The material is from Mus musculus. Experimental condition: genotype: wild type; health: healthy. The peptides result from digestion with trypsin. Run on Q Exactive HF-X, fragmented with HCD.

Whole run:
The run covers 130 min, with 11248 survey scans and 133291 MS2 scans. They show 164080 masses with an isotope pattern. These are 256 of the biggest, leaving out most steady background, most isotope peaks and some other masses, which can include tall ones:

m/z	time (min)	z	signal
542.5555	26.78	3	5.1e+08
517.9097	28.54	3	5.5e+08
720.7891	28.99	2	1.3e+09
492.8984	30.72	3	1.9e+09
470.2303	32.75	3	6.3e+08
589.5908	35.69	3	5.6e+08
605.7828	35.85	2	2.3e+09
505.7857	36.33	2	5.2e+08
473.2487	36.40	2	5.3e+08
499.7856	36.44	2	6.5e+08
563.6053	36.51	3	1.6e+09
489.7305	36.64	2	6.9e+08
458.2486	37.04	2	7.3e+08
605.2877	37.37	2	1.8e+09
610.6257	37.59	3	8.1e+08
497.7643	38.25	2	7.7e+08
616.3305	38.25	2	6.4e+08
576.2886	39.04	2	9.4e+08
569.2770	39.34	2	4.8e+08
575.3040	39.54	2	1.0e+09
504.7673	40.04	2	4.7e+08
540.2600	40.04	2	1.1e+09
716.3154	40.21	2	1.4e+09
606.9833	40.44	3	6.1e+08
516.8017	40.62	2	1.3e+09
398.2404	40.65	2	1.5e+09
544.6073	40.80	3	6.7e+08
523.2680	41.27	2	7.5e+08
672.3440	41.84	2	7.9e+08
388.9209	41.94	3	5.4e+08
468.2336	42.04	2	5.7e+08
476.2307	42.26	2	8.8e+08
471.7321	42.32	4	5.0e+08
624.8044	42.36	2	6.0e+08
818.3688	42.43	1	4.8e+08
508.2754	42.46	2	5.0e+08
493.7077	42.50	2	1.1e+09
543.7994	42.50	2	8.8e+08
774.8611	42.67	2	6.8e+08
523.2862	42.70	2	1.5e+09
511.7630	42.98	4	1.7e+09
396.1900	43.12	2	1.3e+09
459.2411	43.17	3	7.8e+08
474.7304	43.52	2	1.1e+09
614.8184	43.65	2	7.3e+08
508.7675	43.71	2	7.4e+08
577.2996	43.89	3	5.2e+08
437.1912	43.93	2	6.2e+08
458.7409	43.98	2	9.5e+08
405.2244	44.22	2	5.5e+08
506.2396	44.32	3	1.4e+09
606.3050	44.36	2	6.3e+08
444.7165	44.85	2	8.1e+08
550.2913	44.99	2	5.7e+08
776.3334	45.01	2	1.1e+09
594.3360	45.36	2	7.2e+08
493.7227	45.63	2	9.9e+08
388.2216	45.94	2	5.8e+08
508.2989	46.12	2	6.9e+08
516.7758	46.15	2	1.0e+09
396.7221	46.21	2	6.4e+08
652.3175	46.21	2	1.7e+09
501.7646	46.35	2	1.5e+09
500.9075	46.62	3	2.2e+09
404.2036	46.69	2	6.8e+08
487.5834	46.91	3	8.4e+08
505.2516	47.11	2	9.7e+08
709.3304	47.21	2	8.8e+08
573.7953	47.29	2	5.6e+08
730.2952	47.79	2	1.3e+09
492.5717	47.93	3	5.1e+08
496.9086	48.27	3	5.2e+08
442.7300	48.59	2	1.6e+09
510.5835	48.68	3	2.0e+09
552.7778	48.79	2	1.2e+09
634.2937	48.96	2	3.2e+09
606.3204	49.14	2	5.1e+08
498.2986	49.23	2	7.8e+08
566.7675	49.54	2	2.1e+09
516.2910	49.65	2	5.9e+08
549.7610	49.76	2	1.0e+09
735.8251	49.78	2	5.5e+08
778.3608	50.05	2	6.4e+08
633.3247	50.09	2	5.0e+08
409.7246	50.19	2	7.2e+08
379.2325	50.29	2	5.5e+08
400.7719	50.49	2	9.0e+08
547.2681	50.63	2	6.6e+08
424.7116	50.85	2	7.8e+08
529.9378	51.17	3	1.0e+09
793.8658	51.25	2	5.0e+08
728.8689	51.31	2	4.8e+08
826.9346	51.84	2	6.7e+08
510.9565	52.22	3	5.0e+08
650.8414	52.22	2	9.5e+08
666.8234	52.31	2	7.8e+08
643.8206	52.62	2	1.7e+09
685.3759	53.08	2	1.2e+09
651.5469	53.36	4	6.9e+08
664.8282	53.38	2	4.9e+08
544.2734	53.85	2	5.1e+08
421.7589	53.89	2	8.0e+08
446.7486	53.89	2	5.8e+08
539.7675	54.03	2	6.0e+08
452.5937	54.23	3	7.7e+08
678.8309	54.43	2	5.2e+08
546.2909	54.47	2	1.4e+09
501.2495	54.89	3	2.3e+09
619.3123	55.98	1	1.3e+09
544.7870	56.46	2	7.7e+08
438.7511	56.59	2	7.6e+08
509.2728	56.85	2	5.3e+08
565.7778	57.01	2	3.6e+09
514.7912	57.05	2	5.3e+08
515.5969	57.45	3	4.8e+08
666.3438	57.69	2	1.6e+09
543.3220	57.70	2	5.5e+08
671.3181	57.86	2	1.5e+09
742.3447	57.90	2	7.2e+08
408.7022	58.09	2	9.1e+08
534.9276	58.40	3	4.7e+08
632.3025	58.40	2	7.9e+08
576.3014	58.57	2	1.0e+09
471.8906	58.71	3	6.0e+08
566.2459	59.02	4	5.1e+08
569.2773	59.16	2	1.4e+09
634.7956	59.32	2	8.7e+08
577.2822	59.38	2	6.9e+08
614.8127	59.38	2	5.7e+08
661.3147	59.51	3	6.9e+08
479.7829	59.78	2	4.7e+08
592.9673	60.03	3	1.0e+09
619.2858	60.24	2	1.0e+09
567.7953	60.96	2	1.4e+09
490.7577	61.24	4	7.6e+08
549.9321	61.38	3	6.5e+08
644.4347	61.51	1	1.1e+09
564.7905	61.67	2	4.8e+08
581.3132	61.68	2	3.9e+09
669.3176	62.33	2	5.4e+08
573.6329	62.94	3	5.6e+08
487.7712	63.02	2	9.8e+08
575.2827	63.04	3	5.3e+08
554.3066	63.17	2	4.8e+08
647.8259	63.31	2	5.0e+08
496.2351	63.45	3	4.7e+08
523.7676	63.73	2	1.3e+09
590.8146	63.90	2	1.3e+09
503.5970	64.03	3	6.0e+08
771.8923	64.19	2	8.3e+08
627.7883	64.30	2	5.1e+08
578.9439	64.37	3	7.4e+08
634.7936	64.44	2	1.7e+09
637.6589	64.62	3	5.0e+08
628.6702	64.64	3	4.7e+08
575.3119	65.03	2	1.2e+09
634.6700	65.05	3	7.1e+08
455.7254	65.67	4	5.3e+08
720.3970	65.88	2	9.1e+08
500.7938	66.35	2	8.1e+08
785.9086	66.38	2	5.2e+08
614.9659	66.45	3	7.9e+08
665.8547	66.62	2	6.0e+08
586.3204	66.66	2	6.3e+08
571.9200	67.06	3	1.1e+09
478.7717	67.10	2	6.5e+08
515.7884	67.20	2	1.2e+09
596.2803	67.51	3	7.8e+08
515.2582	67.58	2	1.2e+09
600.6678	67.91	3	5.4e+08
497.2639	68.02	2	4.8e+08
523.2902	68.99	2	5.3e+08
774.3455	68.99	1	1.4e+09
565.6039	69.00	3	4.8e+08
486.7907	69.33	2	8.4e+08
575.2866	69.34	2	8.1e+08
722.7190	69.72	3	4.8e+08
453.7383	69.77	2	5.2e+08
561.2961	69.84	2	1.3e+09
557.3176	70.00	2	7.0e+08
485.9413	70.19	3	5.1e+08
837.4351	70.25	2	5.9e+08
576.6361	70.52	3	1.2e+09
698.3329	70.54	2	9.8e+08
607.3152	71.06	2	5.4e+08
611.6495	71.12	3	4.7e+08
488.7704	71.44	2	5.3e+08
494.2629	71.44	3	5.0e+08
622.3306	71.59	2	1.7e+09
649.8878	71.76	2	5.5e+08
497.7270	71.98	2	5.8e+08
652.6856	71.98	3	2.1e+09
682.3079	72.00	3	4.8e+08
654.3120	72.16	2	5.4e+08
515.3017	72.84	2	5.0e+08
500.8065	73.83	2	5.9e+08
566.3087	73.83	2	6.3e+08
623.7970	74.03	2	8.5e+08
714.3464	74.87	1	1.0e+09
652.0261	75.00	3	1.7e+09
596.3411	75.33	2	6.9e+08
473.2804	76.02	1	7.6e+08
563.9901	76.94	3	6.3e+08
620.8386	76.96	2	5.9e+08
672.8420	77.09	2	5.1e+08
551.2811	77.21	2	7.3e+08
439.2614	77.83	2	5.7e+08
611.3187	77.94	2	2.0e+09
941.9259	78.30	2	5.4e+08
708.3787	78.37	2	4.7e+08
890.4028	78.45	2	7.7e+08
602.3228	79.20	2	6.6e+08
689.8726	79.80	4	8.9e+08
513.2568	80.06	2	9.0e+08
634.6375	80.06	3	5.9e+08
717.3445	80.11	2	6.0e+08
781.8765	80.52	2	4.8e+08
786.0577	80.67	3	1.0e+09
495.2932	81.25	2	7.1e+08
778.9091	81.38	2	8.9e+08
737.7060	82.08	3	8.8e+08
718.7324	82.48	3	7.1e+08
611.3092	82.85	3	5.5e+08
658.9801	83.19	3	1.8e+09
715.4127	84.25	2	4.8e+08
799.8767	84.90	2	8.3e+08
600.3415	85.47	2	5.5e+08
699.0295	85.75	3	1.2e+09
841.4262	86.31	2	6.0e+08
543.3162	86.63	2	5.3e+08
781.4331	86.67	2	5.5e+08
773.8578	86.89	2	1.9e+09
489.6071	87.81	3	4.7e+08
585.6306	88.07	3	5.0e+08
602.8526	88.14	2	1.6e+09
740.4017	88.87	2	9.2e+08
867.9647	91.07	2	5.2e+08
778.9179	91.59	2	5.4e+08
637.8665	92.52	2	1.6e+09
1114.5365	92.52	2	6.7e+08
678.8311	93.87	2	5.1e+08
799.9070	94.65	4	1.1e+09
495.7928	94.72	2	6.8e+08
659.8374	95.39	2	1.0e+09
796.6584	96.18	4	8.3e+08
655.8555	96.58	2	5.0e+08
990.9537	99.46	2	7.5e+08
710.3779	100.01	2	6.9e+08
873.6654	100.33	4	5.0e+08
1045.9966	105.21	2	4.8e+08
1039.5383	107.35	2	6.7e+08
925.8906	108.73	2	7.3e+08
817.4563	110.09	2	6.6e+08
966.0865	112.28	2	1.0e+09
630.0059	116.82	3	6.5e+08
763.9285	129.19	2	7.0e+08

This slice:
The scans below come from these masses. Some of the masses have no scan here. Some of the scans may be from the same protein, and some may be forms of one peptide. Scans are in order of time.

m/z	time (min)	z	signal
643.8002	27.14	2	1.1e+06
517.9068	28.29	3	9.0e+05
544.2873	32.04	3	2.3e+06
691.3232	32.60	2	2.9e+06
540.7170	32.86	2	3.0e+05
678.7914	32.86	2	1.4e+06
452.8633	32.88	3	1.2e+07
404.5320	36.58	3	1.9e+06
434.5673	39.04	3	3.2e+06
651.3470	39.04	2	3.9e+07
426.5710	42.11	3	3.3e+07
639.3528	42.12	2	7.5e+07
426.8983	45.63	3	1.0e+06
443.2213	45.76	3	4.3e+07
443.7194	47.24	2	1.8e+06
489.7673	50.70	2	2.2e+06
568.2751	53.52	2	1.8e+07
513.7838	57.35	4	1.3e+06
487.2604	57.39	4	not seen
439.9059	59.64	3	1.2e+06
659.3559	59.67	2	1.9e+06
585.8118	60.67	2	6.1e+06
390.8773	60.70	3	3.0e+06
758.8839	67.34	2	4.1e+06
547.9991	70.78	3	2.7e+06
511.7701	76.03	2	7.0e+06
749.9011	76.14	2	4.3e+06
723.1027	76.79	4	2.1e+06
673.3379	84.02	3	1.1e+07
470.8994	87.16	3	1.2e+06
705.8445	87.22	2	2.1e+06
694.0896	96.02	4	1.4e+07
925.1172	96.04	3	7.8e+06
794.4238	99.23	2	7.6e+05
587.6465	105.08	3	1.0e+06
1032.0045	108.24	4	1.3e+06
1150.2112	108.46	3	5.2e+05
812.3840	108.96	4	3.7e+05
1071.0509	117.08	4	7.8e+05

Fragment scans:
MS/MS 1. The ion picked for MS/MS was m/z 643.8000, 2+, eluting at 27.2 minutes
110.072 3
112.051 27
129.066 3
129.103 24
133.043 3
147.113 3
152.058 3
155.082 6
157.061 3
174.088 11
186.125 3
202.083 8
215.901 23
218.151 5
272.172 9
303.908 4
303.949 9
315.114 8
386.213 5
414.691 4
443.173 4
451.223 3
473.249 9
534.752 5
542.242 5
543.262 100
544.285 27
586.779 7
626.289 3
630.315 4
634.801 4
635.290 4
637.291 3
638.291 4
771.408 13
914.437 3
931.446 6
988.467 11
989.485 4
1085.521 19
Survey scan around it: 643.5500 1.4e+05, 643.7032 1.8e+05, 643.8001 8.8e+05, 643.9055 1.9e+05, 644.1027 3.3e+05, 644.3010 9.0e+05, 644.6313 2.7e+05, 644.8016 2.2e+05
Candidate: NSPGC(cam)QVASNPR
Confidence: 99%
Protein: 5'-3' exoribonuclease 2 (Xrn2, Q9DBR1)
Matched peaks:
133.043	immonium C(cam)
155.082	int. PG
174.088	a2
202.083	b2
272.172	y2
315.114	int. PGC(cam)
386.213	y3
443.173	int. PGC(cam)Q
473.249	y4
534.752	y10-17^2
542.242	int. PGC(cam)QV
543.262	y10^2
544.285	y5
586.779	y11^2
634.801	precursor-18^2
635.290	precursor-17^2
771.408	y7
931.446	y8
988.467	y9
1085.521	y10

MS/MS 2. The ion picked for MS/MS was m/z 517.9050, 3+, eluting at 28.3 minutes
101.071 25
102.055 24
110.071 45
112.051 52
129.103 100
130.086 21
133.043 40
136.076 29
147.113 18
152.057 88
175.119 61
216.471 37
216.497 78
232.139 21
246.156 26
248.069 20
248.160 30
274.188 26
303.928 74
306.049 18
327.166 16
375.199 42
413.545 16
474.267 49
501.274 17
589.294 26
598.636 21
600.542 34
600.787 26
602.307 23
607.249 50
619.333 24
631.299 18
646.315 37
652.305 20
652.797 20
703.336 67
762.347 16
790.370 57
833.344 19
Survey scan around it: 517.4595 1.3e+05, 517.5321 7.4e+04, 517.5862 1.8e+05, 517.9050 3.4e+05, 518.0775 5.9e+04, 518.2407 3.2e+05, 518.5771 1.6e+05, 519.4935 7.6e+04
Candidate: KISGDTC(cam)SGGDVEAR
Confidence: 90%
Protein: Sortilin-related receptor (Sorl1, O88307)
Matched peaks:
102.055	immonium E
133.043	immonium C(cam)
175.119	y1
246.156	y2
375.199	y3
474.267	y4
589.294	y5
646.315	y6
703.336	y7
762.347	b7
790.370	y8

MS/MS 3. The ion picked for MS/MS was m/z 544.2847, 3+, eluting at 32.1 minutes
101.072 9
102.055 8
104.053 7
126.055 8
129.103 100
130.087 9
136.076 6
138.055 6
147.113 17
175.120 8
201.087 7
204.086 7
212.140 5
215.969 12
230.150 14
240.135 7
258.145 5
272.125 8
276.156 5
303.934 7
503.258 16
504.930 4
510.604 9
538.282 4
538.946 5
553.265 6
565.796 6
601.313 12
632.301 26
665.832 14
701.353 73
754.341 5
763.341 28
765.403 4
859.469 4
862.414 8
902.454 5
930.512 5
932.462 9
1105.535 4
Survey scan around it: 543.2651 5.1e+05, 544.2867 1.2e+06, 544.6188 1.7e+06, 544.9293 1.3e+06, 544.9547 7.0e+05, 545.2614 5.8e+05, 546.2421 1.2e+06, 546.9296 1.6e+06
Candidate: TKAEAAEAANRELEK
Confidence: 99%
Protein: Guanylate-binding protein 2 (Gbp2, Q9Z0E6)
Matched peaks:
102.055	immonium E
129.103	y1-18
130.087	y1-17
147.113	y1
212.140	b2-18
230.150	b2
258.145	y2-18
272.125	int. AEA
276.156	y2
510.604	y14^3
538.282	precursor-18^3
565.796	y10^2
601.313	y11^2
665.832	y12^2
701.353	b7
765.403	y14^2
859.469	y7
930.512	y8
Likely also present: QKEQEQVMEAQER [z=3] - y1 175.120, y4 503.258, y5 632.301, y6 763.341, y7 862.414

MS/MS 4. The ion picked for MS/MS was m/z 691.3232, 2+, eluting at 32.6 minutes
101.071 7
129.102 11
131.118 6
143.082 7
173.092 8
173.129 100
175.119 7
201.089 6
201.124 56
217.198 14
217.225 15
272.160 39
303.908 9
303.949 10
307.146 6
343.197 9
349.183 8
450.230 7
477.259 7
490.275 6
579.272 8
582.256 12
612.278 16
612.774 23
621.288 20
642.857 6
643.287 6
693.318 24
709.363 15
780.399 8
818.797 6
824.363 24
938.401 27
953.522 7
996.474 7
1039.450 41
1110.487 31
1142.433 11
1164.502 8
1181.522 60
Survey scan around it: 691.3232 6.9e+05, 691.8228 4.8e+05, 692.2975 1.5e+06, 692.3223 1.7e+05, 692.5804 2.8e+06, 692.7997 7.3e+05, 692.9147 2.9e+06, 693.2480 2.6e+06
Candidate: TVAATNMNETSSR
Confidence: 99%
Protein: Kinesin-like protein KIF1C (Kif1c, O35071) (or a close relative)
Matched peaks:
143.082	int. AA
173.092	int. AT
173.129	a2
175.119	y1
201.124	b2
272.160	b3
343.197	b4
349.183	y3
450.230	y4
579.272	y5
582.256	y11-18^2
693.318	y6
824.363	y7
938.401	y8
1039.450	y9
1110.487	y10
1164.502	y11-17
1181.522	y11

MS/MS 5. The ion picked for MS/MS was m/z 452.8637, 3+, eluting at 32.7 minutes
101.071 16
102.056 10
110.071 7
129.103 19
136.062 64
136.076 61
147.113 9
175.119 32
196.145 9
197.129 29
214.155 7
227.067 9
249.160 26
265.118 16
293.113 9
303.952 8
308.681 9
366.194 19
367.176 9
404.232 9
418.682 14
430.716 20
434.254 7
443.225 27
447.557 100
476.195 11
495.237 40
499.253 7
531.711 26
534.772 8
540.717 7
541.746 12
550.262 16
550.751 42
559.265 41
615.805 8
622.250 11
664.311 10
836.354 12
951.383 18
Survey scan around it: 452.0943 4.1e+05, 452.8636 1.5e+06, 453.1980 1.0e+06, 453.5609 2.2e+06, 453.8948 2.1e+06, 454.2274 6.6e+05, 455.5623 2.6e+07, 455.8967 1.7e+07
Candidate: IYEDGDDDMKR
Confidence: 99%
Protein: Calcyclin-binding protein (Cacybp, Q9CXW3)
Matched peaks:
102.056	immonium E
136.076	immonium Y
175.119	y1
249.160	a2
418.682	y7^2
434.254	y3
476.195	y8^2
531.711	y9-18^2
540.717	y9^2
622.250	y10^2
664.311	y5
836.354	y7
951.383	y8

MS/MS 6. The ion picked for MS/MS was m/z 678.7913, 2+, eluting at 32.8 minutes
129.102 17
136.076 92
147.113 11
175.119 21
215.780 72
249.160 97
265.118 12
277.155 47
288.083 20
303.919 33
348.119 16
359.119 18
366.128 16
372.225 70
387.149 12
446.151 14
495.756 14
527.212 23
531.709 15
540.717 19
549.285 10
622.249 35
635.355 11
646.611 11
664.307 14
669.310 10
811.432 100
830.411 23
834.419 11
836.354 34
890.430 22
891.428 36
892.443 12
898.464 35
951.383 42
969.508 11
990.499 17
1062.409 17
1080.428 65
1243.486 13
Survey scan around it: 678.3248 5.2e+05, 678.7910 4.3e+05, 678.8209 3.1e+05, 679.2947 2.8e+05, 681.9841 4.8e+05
Same neutral mass as scan 5, in a different charge state and at about the same time. Recurring here: that scan's y1, y5, y7, y8, y9^2 and y10^2.
Candidate: IYEDGDDDMKR
Confidence: 99%
Protein: Calcyclin-binding protein (Cacybp, Q9CXW3)
Matched peaks:
136.076	immonium Y
175.119	y1
249.160	a2
277.155	b2
288.083	int. DGD
531.709	y9-18^2
540.717	y9^2
549.285	y4
622.249	y10^2
664.307	y5
836.354	y7
951.383	y8
1062.409	y9-18
1080.428	y9
1243.486	y10

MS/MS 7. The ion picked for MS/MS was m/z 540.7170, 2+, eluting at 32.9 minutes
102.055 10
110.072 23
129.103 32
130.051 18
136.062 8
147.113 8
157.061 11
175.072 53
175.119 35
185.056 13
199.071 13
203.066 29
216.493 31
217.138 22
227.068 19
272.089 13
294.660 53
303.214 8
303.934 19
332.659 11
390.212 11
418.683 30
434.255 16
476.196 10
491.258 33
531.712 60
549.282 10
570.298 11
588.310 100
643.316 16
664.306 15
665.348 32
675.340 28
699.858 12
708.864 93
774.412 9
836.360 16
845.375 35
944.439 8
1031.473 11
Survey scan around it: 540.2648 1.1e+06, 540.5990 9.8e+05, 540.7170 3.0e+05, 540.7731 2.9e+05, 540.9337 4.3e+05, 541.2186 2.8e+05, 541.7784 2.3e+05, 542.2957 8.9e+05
Relative to scan 6, this peptide measures about 276.15 Da lighter. The two peak together, so the shorter may have broken off the longer in the ion source. Recurring here: that scan's y1, y4, y5 and y7.
Candidate: EDGDDDMKR
Confidence: 99%
Protein: Calcyclin-binding protein (Cacybp, Q9CXW3)
Matched peaks:
102.055	a1
175.119	y1
227.068	b2-18
303.214	y2
332.659	y5^2
418.683	y7^2
434.255	y3
476.196	y8^2
531.712	precursor-18^2
549.282	y4
664.306	y5
836.360	y7

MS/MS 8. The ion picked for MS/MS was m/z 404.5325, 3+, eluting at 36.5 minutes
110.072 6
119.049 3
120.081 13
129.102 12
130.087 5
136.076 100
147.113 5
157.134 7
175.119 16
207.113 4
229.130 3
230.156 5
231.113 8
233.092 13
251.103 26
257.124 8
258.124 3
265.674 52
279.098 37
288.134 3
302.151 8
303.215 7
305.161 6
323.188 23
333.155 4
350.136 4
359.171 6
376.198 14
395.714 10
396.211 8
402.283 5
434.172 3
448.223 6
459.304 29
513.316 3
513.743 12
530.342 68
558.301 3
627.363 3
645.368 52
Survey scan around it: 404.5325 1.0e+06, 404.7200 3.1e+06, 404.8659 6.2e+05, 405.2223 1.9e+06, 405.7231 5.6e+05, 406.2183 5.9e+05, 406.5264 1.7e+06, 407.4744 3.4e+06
Candidate: unassigned

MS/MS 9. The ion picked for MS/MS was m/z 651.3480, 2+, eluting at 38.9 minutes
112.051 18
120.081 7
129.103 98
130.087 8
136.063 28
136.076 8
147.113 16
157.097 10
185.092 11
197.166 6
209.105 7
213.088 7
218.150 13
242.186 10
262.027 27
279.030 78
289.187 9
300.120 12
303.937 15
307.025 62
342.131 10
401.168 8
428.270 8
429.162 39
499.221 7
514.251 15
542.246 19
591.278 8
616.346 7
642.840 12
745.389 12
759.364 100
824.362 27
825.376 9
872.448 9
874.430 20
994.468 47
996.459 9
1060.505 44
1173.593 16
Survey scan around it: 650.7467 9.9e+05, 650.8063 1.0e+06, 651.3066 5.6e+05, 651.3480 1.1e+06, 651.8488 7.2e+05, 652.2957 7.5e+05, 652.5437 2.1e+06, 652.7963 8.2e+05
Candidate: KLWEEQQAAAK
Confidence: 99%
Protein: Glucosidase 2 subunit beta (Prkcsh, O08795)
Matched peaks:
129.103	y1-18
130.087	y1-17
147.113	y1
218.150	y2
242.186	b2
289.187	y3
428.270	b3
616.346	y6
642.840	precursor-17^2
745.389	y7
874.430	y8
1060.505	y9
1173.593	y10
Likely also present: SPDELPATGGDGGK [z=2] - b2 185.092, b3 300.120, b4 429.162, b5 542.246, y7 591.278, y9 759.364, y10 872.448

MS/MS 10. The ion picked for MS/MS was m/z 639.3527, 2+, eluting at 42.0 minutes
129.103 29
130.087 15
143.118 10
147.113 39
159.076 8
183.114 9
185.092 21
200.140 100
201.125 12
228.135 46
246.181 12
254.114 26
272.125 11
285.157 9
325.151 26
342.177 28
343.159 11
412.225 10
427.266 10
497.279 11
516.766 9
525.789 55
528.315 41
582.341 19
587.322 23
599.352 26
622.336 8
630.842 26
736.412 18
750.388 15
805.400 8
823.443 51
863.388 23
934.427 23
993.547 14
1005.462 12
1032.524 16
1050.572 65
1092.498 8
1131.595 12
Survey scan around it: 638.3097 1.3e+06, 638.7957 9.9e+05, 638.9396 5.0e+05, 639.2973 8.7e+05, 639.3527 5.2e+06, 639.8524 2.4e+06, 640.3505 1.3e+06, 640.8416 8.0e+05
Candidate: NLGGISHAPNAVK
Confidence: 99%
Protein: Gamma-glutamyl hydrolase (Ggh, Q9Z0L8)
Matched peaks:
129.103	y1-18
130.087	y1-17
147.113	y1
183.114	int. IS-18
200.140	a2
201.125	int. IS
228.135	b2
246.181	y2
285.157	b3
325.151	b4-17
342.177	b4
412.225	y8^2
497.279	y10^2
516.766	b11^2
525.789	y11^2
528.315	y5
599.352	y6
630.842	precursor-17^2
736.412	y7
750.388	b8
823.443	y8
993.547	y10
1032.524	b11
1050.572	y11
1131.595	b12

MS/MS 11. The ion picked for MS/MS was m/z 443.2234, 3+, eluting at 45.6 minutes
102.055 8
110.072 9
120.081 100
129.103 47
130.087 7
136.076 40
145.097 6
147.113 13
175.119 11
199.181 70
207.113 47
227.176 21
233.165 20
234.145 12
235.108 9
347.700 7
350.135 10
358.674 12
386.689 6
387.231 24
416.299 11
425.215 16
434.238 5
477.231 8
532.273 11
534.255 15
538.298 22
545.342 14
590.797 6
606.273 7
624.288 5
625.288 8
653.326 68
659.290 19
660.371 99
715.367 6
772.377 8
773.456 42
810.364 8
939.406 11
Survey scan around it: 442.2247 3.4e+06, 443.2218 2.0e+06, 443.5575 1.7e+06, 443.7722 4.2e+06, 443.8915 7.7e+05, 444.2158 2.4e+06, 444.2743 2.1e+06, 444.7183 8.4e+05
Candidate: FLKEGFENESK
Confidence: 99%
Protein: Guanylate-binding protein 2 (Gbp2, Q9Z0E6)
Matched peaks:
102.055	immonium E
120.081	immonium F
129.103	y1-18
130.087	y1-17
147.113	y1
233.165	a2
234.145	y2
477.231	y4
534.255	y9^2
590.797	y10^2
606.273	y5
810.364	y7
939.406	y8

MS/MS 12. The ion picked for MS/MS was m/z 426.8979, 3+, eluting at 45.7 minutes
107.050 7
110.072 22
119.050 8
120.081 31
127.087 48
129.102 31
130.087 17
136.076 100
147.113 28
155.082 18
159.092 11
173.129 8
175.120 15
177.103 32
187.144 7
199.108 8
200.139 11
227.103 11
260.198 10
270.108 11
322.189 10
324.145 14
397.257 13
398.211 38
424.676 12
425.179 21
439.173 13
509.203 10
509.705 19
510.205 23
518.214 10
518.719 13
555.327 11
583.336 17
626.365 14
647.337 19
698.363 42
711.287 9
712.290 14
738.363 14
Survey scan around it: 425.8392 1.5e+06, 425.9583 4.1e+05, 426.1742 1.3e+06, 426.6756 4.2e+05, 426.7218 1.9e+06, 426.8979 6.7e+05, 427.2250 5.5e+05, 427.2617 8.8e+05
Candidate: N(deam)LGGISHAPNAVK
Confidence: 30%
Competing matches: NLGGISHAPN(deam)AVK (15%)
Protein: Gamma-glutamyl hydrolase (Ggh, Q9Z0L8), if the peptide is right
Matched peaks for the first candidate:
110.072	immonium H
129.102	y1-18
130.087	y1-17
147.113	y1

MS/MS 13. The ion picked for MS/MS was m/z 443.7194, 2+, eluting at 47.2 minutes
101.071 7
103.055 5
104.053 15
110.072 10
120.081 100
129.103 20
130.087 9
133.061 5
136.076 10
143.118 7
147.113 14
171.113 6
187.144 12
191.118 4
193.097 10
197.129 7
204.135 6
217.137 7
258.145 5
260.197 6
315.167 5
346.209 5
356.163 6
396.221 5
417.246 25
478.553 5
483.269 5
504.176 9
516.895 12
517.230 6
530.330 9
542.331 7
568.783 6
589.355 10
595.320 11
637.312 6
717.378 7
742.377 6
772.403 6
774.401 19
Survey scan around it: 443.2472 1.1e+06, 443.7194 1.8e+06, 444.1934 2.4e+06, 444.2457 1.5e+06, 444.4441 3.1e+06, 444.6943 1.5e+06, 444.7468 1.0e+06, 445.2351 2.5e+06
Candidate: GSFGEVYK
Confidence: 90%
Protein: Serine/threonine-protein kinase 25 (Stk25, Q9Z2W1)
Matched peaks:
120.081	immonium F
129.103	y1-18
130.087	y1-17
136.076	immonium Y
147.113	y1
595.320	y5
742.377	y6

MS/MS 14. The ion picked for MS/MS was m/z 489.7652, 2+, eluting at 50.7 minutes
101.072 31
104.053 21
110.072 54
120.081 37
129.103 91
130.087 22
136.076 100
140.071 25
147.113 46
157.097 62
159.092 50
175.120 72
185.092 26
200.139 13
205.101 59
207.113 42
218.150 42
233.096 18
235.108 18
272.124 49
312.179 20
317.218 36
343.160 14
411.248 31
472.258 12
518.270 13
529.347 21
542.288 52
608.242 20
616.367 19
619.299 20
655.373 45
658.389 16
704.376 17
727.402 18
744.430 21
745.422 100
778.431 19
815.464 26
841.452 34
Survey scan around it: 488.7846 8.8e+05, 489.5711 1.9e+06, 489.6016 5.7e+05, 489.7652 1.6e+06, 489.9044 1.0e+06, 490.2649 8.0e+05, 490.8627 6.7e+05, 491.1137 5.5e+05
Candidate: YAQIQLDK
Confidence: 99%
Protein: Beclin-1 (Becn1, O88597)
Matched peaks:
101.072	immonium Q
129.103	y1-18
130.087	y1-17
136.076	immonium Y
147.113	y1
207.113	a2
235.108	b2
616.367	y5
727.402	y6-17
744.430	y6
815.464	y7
Likely also present: QTSDGHWLMVHR [z=3] - y1 175.120, y2 312.179, y3 411.248, y4 542.288, y5 655.373, y6 841.452

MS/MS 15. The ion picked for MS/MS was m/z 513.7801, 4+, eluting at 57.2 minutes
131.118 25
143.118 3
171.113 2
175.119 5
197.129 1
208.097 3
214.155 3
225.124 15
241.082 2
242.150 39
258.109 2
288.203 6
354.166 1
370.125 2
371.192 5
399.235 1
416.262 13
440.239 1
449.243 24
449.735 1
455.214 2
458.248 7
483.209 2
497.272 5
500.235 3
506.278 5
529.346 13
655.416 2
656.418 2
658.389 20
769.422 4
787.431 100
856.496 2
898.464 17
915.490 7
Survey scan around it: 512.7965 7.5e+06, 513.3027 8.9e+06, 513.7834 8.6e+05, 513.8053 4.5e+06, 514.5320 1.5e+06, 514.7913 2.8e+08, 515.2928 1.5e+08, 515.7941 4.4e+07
Candidate: QEQ(deam)LRLQGLQGAGGRGGGLR
Confidence: 85%
Protein: Kinesin-like protein KIF1C (Kif1c, O35071)
Matched peaks:
175.119	y1
241.082	b2-17
258.109	b2
288.203	y2
370.125	b3-17
440.239	b7-18^2
449.243	b7^2
483.209	b4-17
500.235	b4
769.422	b6

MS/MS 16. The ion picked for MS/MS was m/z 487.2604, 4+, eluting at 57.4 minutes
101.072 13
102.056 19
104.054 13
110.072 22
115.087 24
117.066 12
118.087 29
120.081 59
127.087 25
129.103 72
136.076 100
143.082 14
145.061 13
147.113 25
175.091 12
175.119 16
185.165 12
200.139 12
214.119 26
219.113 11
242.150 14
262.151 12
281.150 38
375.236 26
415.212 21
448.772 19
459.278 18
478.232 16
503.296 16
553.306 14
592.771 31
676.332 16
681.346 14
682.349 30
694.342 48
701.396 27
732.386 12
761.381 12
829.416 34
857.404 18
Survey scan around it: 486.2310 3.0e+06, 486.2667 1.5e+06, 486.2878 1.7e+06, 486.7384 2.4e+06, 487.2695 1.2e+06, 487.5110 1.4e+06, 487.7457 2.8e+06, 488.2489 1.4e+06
Candidate: unidentified

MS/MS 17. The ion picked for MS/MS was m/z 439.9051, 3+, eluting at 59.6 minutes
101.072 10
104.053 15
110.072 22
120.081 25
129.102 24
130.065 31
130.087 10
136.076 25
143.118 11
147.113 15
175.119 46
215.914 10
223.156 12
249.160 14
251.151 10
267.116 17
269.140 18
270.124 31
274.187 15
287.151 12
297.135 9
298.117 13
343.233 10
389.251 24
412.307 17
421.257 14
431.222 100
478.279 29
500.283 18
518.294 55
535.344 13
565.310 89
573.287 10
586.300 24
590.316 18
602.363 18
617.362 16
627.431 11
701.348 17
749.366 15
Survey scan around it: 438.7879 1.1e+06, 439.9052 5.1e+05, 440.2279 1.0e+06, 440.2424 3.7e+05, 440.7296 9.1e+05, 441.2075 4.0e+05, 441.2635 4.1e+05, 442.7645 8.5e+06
Candidate: KSLEDQVETLR
Confidence: 99%
Protein: Glucosidase 2 subunit beta (Prkcsh, O08795)
Matched peaks:
101.072	immonium Q
175.119	y1
287.151	b5^2
389.251	y3
500.283	y4-18
518.294	y4
573.287	b5
586.300	y10-18^2
617.362	y5
701.348	b6

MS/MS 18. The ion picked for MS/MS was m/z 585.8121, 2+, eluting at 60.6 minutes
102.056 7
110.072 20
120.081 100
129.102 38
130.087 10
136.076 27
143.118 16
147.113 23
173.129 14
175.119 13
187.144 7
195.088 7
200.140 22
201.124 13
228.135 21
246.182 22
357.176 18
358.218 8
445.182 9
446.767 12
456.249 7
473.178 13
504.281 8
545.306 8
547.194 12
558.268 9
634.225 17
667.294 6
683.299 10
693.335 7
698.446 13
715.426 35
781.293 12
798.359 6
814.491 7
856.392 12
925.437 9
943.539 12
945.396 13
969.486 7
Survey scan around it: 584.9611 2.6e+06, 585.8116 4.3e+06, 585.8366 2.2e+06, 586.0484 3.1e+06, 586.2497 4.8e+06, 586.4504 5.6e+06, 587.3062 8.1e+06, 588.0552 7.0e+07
Candidate: YDGHLPIEVK
Confidence: 99%
Protein: Nicotinamide phosphoribosyltransferase (Nampt, Q99KQ4)
Matched peaks:
102.056	immonium E
110.072	immonium H
129.102	y1-18
130.087	y1-17
136.076	immonium Y
147.113	y1
246.182	y2
445.182	a4
446.767	y8^2
473.178	b4
504.281	y9^2
698.446	y6
925.437	b8
Likely also present: NIEVPFKPAR [z=2] - y1 175.119, b2 228.135, b3 357.176, b4 456.249, y6 715.426, y7 814.491, y8 943.539

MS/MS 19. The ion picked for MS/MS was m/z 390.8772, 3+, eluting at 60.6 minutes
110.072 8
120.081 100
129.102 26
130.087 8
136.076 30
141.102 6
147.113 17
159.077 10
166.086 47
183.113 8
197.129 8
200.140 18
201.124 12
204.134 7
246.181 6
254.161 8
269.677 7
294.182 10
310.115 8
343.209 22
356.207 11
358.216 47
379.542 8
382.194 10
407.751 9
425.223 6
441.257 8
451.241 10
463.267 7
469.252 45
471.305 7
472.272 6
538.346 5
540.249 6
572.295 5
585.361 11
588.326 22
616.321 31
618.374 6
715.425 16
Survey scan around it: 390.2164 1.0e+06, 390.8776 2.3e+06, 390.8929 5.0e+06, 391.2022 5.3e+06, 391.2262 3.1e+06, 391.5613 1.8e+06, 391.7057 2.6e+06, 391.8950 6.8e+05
Candidate: YDGHLPIEVK
Confidence: 90%
Protein: Nicotinamide phosphoribosyltransferase (Nampt, Q99KQ4)
Matched peaks:
110.072	immonium H
129.102	y1-18
130.087	y1-17
136.076	immonium Y
147.113	y1
246.181	y2
585.361	y5
Likely also present: NIEVPFKPAR [z=3] - y3 343.209, y4 471.305, y5 618.374, y6 715.425

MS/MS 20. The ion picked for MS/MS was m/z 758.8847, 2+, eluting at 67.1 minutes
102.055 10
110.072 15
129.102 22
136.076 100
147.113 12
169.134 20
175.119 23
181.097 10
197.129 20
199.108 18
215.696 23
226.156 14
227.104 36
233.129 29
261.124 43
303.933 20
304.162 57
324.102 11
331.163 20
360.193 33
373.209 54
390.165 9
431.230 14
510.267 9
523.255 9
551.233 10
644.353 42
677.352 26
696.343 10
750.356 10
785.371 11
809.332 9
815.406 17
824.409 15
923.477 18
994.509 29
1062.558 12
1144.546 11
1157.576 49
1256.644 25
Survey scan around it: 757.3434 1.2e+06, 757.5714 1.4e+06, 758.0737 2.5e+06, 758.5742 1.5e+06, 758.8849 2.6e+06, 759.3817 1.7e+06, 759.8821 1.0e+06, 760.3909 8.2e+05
Candidate: YPVYAVQWHPEK
Confidence: 99%
Protein: Gamma-glutamyl hydrolase (Ggh, Q9Z0L8)
Matched peaks:
102.055	immonium E
110.072	immonium H
129.102	y1-18
136.076	immonium Y
147.113	y1
169.134	int. PV-28
197.129	int. PV
199.108	int. PE-28
227.104	int. PE
233.129	a2
261.124	b2
360.193	b3
373.209	y3
431.230	int. PVYA
510.267	y4
523.255	b4
677.352	y11^2
696.343	y5
824.409	y6
923.477	y7
994.509	y8
1144.546	b9
1157.576	y9
1256.644	y10

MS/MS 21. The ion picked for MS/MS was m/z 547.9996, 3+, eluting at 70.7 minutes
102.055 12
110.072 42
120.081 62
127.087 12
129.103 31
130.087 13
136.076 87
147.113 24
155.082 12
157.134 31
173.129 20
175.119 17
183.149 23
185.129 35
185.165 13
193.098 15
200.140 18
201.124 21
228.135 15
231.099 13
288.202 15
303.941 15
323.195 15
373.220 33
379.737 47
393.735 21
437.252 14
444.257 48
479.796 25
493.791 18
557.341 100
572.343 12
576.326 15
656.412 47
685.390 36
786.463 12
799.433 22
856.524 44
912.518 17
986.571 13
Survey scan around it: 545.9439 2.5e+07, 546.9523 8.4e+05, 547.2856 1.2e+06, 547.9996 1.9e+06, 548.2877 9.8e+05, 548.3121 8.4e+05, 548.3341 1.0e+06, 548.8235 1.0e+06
Candidate: RKQYPISLVLAPTR
Confidence: 99%
Protein: ATP-dependent RNA helicase DDX3X (Ddx3x, Q62167) (or a close relative)
Matched peaks:
136.076	immonium Y
157.134	int. LA-28
173.129	int. IS-28
175.119	y1
185.129	int. LA
201.124	int. IS
373.220	y3
393.735	b6^2
437.252	b7^2
444.257	y4
493.791	b8^2
557.341	y5
576.326	b4
656.412	y6
786.463	b6
856.524	y8
986.571	b8

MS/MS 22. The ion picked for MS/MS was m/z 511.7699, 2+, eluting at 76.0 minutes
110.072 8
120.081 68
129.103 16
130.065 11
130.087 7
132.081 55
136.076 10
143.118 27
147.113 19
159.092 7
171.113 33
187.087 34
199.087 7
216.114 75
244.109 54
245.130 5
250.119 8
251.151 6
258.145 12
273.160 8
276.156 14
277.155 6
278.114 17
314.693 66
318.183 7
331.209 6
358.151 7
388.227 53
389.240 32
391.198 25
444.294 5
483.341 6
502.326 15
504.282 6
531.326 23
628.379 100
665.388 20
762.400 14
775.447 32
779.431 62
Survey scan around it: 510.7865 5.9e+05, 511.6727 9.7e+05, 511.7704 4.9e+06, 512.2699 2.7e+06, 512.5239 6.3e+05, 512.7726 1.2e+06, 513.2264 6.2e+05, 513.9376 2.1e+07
Candidate: GWNYILEK
Confidence: 99%
Protein: Nicotinamide phosphoribosyltransferase (Nampt, Q99KQ4)
Matched peaks:
129.103	y1-18
130.087	y1-17
136.076	immonium Y
147.113	y1
159.092	immonium W
216.114	a2
244.109	b2
258.145	y2-18
276.156	y2
358.151	b3
389.240	y3
391.198	int. NYI
502.326	y4
504.282	int. NYIL
665.388	y5
762.400	y6-17
779.431	y6

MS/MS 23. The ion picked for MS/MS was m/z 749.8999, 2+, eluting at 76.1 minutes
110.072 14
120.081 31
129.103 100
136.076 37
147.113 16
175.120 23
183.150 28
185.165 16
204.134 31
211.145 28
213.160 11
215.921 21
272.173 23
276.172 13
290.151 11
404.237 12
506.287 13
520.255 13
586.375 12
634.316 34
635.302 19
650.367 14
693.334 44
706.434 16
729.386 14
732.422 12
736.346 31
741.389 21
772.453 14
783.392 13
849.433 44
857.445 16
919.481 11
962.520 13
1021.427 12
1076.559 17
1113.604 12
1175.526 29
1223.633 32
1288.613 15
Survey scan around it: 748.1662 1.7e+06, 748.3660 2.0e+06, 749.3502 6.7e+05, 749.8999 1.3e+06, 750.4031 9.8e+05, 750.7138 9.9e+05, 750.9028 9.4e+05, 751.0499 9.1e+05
Candidate: KFFNILTTNTDGK
Confidence: 99%
Protein: Gamma-glutamyl hydrolase (Ggh, Q9Z0L8)
Matched peaks:
120.081	immonium F
129.103	y1-18
147.113	y1
204.134	y2
276.172	b2
520.255	b4-17
635.302	y6
650.367	b5
736.346	y7
741.389	precursor-17^2
849.433	y8
962.520	y9
1076.559	y10
1223.633	y11

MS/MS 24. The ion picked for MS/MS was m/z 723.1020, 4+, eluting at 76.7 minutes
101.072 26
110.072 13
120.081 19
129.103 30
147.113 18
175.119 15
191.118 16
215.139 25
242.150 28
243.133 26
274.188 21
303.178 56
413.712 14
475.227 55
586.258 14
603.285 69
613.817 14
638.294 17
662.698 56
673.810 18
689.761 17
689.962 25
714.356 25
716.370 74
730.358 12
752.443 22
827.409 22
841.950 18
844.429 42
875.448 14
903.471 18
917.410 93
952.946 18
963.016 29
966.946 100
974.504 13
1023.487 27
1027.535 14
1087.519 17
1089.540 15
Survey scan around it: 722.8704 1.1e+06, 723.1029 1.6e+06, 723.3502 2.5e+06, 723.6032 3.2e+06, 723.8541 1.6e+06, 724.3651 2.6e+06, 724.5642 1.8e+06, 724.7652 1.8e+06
Candidate: KFAC(cam)N(deam)GTVIEHPEYGEVIQLQGDQR
Confidence: 70%
Protein: Eukaryotic translation initiation factor 1 (Eif1, P48024) (or a close relative), if the peptide is right
Matched peaks:
101.072	immonium Q
110.072	immonium H
120.081	immonium F
175.119	y1
215.139	int. IE-28
242.150	int. IQ
243.133	int. IE
303.178	y2
413.712	y7-18^2
475.227	y4
586.258	y5-17
603.285	y5
716.370	y6
827.409	y7-17
844.429	y7
917.410	b16^2
966.946	b17^2
1023.487	b18^2
1087.519	b19^2

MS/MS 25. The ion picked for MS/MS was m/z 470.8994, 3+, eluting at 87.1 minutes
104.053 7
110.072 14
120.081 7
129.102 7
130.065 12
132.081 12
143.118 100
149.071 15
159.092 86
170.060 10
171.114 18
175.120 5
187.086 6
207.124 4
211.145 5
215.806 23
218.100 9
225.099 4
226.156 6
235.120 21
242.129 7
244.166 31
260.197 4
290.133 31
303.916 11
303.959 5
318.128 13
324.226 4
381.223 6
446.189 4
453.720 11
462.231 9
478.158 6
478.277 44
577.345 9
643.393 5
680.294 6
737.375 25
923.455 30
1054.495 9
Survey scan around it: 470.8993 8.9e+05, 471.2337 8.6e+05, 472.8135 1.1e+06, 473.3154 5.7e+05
Candidate: GIWMWC(cam)VPHPK
Confidence: 99%
Protein: Guanylate-binding protein 2 (Gbp2, Q9Z0E6) (or a close relative)
Matched peaks:
104.053	immonium M
110.072	immonium H
129.102	y1-18
143.118	a2
159.092	immonium W
171.114	b2
207.124	int. PH-28
226.156	y2-18
235.120	int. PH
244.166	y2
290.133	int. WM-28
318.128	int. WM
381.223	y3
446.189	int. WC(cam)V
453.720	y7-17^2
462.231	y7^2
478.158	int. MWC(cam)
478.277	y4
577.345	y5
737.375	y6
923.455	y7
1054.495	y8

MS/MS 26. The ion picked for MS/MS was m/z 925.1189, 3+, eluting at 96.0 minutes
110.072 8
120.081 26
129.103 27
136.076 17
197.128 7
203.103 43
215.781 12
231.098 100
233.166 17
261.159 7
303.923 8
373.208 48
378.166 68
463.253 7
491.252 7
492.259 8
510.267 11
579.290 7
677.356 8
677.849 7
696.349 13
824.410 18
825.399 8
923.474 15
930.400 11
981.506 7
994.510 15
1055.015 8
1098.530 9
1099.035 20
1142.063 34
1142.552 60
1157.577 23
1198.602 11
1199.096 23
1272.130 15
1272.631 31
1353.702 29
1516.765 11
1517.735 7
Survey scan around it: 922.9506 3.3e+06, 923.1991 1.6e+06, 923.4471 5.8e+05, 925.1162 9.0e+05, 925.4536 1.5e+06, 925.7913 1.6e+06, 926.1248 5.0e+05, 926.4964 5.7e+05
Against scan 20, the neutral mass is about 1256.58 Da heavier. Recurring here: that scan's y3, y4, y5, y6, y7, y8, y9 and y11^2.
Candidate: TEFISSMEGFKYPVYAVQWHPEK
Confidence: 99%
Protein: Gamma-glutamyl hydrolase (Ggh, Q9Z0L8)
Matched peaks:
110.072	immonium H
120.081	immonium F
129.103	y1-18
136.076	immonium Y
197.128	int. PV
203.103	a2
231.098	b2
233.166	int. FI-28
261.159	int. FI
373.208	y3
378.166	b3
463.253	a4
491.252	b4
492.259	y4-18
510.267	y4
579.290	y9^2
677.356	y11^2
696.349	y5
824.410	y6
923.474	y7
994.510	y8
1055.015	y17^2
1098.530	y18^2
1099.035	y18^2 iso1
1142.063	y19^2
1157.577	y9
1198.602	y20^2
1199.096	y20^2 iso1
1272.130	y21^2
1272.631	y21^2 iso1
1353.702	y11
1516.765	y12

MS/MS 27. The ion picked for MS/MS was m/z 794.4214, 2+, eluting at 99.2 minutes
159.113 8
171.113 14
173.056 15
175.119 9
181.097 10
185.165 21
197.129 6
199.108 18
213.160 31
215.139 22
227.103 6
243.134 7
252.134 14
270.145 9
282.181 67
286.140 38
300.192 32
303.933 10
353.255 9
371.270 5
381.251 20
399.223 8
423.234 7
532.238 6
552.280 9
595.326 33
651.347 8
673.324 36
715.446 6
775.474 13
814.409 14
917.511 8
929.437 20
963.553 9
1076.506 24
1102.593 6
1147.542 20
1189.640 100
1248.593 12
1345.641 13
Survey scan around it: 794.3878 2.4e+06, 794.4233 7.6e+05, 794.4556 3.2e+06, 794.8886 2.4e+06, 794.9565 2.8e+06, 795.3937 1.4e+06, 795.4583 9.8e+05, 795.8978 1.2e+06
Candidate: no confident match
Seems to contain ions of: ELPTAFDYVEFTR [z=2] - y1 175.119, b2 243.134, y3 423.234, y4 552.280, y5 651.347, y6 814.409, y7 929.437, y8 1076.506, y9 1147.542, y10 1248.593, y11 1345.641

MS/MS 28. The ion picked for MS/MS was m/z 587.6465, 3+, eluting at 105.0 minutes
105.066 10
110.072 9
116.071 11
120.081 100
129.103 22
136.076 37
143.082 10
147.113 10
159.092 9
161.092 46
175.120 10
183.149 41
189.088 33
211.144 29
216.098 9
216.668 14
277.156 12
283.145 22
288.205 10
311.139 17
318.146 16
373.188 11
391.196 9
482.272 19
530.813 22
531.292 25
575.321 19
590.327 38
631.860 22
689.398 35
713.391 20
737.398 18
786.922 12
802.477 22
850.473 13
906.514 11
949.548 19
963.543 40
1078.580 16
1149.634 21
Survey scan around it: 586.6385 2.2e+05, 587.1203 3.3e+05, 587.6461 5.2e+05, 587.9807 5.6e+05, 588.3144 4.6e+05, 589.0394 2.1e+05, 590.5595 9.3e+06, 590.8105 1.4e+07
Candidate: TSFYLAEFLVSEARK
Confidence: 99%
Protein: Gamma-glutamyl hydrolase (Ggh, Q9Z0L8)
Matched peaks:
120.081	immonium F
129.103	y1-18
136.076	immonium Y
147.113	y1
161.092	a2
189.088	b2
277.156	int. YL
283.145	int. FY-28
311.139	int. FY
318.146	b3-18
531.292	y9-17^2
575.321	y10^2
590.327	y5
631.860	y11^2
689.398	y6
713.391	y12^2
786.922	y13^2
802.477	y7
949.548	y8
1078.580	y9
1149.634	y10

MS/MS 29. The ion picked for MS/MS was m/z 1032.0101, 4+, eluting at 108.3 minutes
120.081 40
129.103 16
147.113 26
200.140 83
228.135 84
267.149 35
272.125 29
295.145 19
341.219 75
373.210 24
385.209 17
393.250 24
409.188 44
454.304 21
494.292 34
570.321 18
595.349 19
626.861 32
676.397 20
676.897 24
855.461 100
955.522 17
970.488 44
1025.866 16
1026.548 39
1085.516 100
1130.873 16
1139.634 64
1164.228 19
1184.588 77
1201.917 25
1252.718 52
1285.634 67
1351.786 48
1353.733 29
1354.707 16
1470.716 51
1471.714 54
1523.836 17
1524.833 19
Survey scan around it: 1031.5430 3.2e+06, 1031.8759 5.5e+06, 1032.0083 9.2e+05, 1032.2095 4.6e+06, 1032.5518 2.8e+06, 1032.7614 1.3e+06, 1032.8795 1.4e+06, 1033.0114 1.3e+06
Candidate: FFNILTTNTDGKTEFISSMEGFKYPVYAVQWHPEK
Confidence: 60%
Protein: Gamma-glutamyl hydrolase (Ggh, Q9Z0L8), if the peptide is right
Matched peaks:
120.081	immonium F
129.103	y1-18
147.113	y1
267.149	a2
295.145	b2
373.210	y3
409.188	b3
1164.228	y30^3
1201.917	y31^3
1470.716	y25-18^2
Likely also present: NIILEEGKEILVGDVGQTVDDPYTTFVK [z=3] - b2 228.135, b3 341.219, y3 393.250, b4 454.304, y5 595.349, y7 855.461, y8 970.488, b9 1026.548, y9 1085.516, b10 1139.634, y10 1184.588, b11 1252.718, y11 1285.634, b12 1351.786, b14 1523.836

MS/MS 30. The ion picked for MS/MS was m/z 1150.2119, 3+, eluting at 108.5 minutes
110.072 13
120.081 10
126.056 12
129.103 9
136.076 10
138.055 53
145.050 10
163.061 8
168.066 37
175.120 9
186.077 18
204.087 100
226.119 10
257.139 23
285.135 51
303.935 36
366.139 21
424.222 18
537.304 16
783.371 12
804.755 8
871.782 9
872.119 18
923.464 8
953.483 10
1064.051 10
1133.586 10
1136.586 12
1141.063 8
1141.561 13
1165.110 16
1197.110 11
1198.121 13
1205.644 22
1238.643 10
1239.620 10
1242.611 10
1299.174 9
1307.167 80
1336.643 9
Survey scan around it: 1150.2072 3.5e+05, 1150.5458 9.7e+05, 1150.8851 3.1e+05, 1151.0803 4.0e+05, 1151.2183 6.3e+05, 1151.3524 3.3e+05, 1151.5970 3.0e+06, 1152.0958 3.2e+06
Candidate: unknown

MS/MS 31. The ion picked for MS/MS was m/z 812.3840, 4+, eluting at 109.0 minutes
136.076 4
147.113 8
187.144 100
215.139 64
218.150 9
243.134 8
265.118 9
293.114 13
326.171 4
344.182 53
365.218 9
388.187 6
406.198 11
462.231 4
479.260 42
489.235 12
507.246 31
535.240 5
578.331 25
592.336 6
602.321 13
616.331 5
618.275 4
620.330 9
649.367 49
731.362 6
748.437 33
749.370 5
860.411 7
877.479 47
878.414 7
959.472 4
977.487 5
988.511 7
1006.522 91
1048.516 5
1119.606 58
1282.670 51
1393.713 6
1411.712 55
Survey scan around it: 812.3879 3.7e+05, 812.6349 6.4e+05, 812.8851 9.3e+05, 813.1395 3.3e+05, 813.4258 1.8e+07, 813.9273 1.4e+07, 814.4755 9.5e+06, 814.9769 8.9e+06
Candidate: HKQSGGSVGALEELENAFSLAEESC(cam)PGISDK
Confidence: 60%
Protein: Serine/threonine-protein kinase 25 (Stk25, Q9Z2W1), if the peptide is right
Matched peaks:
147.113	y1
616.331	y6
1393.713	b14

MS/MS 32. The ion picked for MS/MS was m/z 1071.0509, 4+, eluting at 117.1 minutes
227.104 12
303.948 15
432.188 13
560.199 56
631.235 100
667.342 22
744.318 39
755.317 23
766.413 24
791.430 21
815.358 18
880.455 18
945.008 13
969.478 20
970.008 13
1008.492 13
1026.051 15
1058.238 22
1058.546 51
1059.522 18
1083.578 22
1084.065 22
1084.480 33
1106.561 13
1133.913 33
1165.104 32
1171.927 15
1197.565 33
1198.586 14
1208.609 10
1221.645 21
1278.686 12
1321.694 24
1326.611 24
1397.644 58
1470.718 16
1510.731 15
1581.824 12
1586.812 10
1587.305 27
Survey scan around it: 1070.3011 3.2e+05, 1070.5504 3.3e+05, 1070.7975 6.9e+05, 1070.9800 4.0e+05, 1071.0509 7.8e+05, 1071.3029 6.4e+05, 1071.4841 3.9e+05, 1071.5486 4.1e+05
Candidate: VYGSFLVNPEPGYNVSLLYDLENLPASKDSIVHQAGMLK as its M+3 isotope
Confidence: 65%
Competing matches: VYGSFLVNPEPGYN(deam)VSLLYDLENLPASKDSIVHQAGMLK as its M+2 isotope (25%)
Protein: Actin-related protein 2/3 complex subunit 2 (Arpc2, Q9CVB6)
Matched peaks for the first candidate:
432.188	int. PGYN
667.342	b6
766.413	b7
791.430	y15^2
880.455	b8
1026.051	y19^2
1058.238	y29^3
1083.578	y10
1106.561	b10
1165.104	y21^2
1221.645	y22^2
1321.694	y24^2
1581.824	y15
1586.812	y29^2
1587.305	y29^2 iso1

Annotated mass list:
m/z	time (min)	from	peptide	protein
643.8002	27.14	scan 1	NSPGC(cam)QVASNPR	Xrn2
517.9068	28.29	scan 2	KISGDTC(cam)SGGDVEAR	Sorl1
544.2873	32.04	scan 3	TKAEAAEAANRELEK	Gbp2
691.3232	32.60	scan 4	TVAATNMNETSSR	Kif1c (or a close relative)
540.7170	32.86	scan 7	EDGDDDMKR	Cacybp
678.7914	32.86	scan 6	IYEDGDDDMKR	Cacybp
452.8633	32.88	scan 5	IYEDGDDDMKR	Cacybp
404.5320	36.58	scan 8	unassigned	-
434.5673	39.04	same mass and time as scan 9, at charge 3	KLWEEQQAAAK	Prkcsh
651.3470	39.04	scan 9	KLWEEQQAAAK	Prkcsh
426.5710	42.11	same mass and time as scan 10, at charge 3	NLGGISHAPNAVK	Ggh
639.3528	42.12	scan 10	NLGGISHAPNAVK	Ggh
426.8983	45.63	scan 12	N(deam)LGGISHAPNAVK (only a guess)	Ggh, if the peptide is right
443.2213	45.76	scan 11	FLKEGFENESK	Gbp2
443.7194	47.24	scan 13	GSFGEVYK	Stk25
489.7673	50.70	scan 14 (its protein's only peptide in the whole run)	YAQIQLDK	Becn1 (rests on one peptide)
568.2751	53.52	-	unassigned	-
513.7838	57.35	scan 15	QEQ(deam)LRLQGLQGAGGRGGGLR	Kif1c
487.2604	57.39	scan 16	unassigned	-
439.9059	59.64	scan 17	KSLEDQVETLR	Prkcsh
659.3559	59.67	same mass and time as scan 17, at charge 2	KSLEDQVETLR	Prkcsh
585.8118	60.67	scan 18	YDGHLPIEVK	Nampt
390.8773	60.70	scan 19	YDGHLPIEVK	Nampt
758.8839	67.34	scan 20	YPVYAVQWHPEK	Ggh
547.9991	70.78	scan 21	RKQYPISLVLAPTR	Ddx3x (or a close relative)
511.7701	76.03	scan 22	GWNYILEK	Nampt
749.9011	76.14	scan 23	KFFNILTTNTDGK	Ggh
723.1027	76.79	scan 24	KFAC(cam)N(deam)GTVIEHPEYGEVIQLQGDQR (uncertain)	Eif1 (or a close relative), if the peptide is right
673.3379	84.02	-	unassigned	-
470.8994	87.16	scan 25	GIWMWC(cam)VPHPK	Gbp2 (or a close relative)
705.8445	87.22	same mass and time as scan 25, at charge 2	GIWMWC(cam)VPHPK	Gbp2 (or a close relative)
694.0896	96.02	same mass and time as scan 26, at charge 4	TEFISSMEGFKYPVYAVQWHPEK	Ggh
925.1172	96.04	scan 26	TEFISSMEGFKYPVYAVQWHPEK	Ggh
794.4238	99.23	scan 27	unassigned	-
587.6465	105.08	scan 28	TSFYLAEFLVSEARK	Ggh
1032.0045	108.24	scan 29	FFNILTTNTDGKTEFISSMEGFKYPVYAVQWHPEK (uncertain)	Ggh, if the peptide is right
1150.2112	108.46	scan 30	unassigned	-
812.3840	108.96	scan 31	HKQSGGSVGALEELENAFSLAEESC(cam)PGISDK (uncertain)	Stk25, if the peptide is right
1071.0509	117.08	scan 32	VYGSFLVNPEPGYNVSLLYDLENLPASKDSIVHQAGMLK as its M+3 isotope (uncertain)	Arpc2

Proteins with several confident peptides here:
- Scans 3, 11 and 25: 3 peptides of Guanylate-binding protein 2 (Gbp2, Q9Z0E6). These scans cover residues 77-87, 492-506 and 558-568 of its 589 residues. 1 of the peptides could also come from a close relative.
- Scans 4 and 15: 2 peptides of Kinesin-like protein KIF1C (Kif1c, O35071). These scans cover residues 204-216 and 943-962 of its 1100 residues. 1 of the peptides could also come from a close relative.
- Scans 5, 6 and 7: 2 peptides of Calcyclin-binding protein (Cacybp, Q9CXW3). These scans cover residues 199-209 of its 229 residues.
- Scans 9 and 17: 2 peptides of Glucosidase 2 subunit beta (Prkcsh, O08795). These scans cover residues 167-177 and 196-206 of its 521 residues.
- Scans 10, 20, 23, 26 and 28: 5 peptides of Gamma-glutamyl hydrolase (Ggh, Q9Z0L8). These scans cover residues 211-246 and 253-280 of its 317 residues. Scans 12 and 29 may belong here too.
- Scans 18, 19 and 22: 2 peptides of Nicotinamide phosphoribosyltransferase (Nampt, Q99KQ4). These scans cover residues 100-117 of its 491 residues.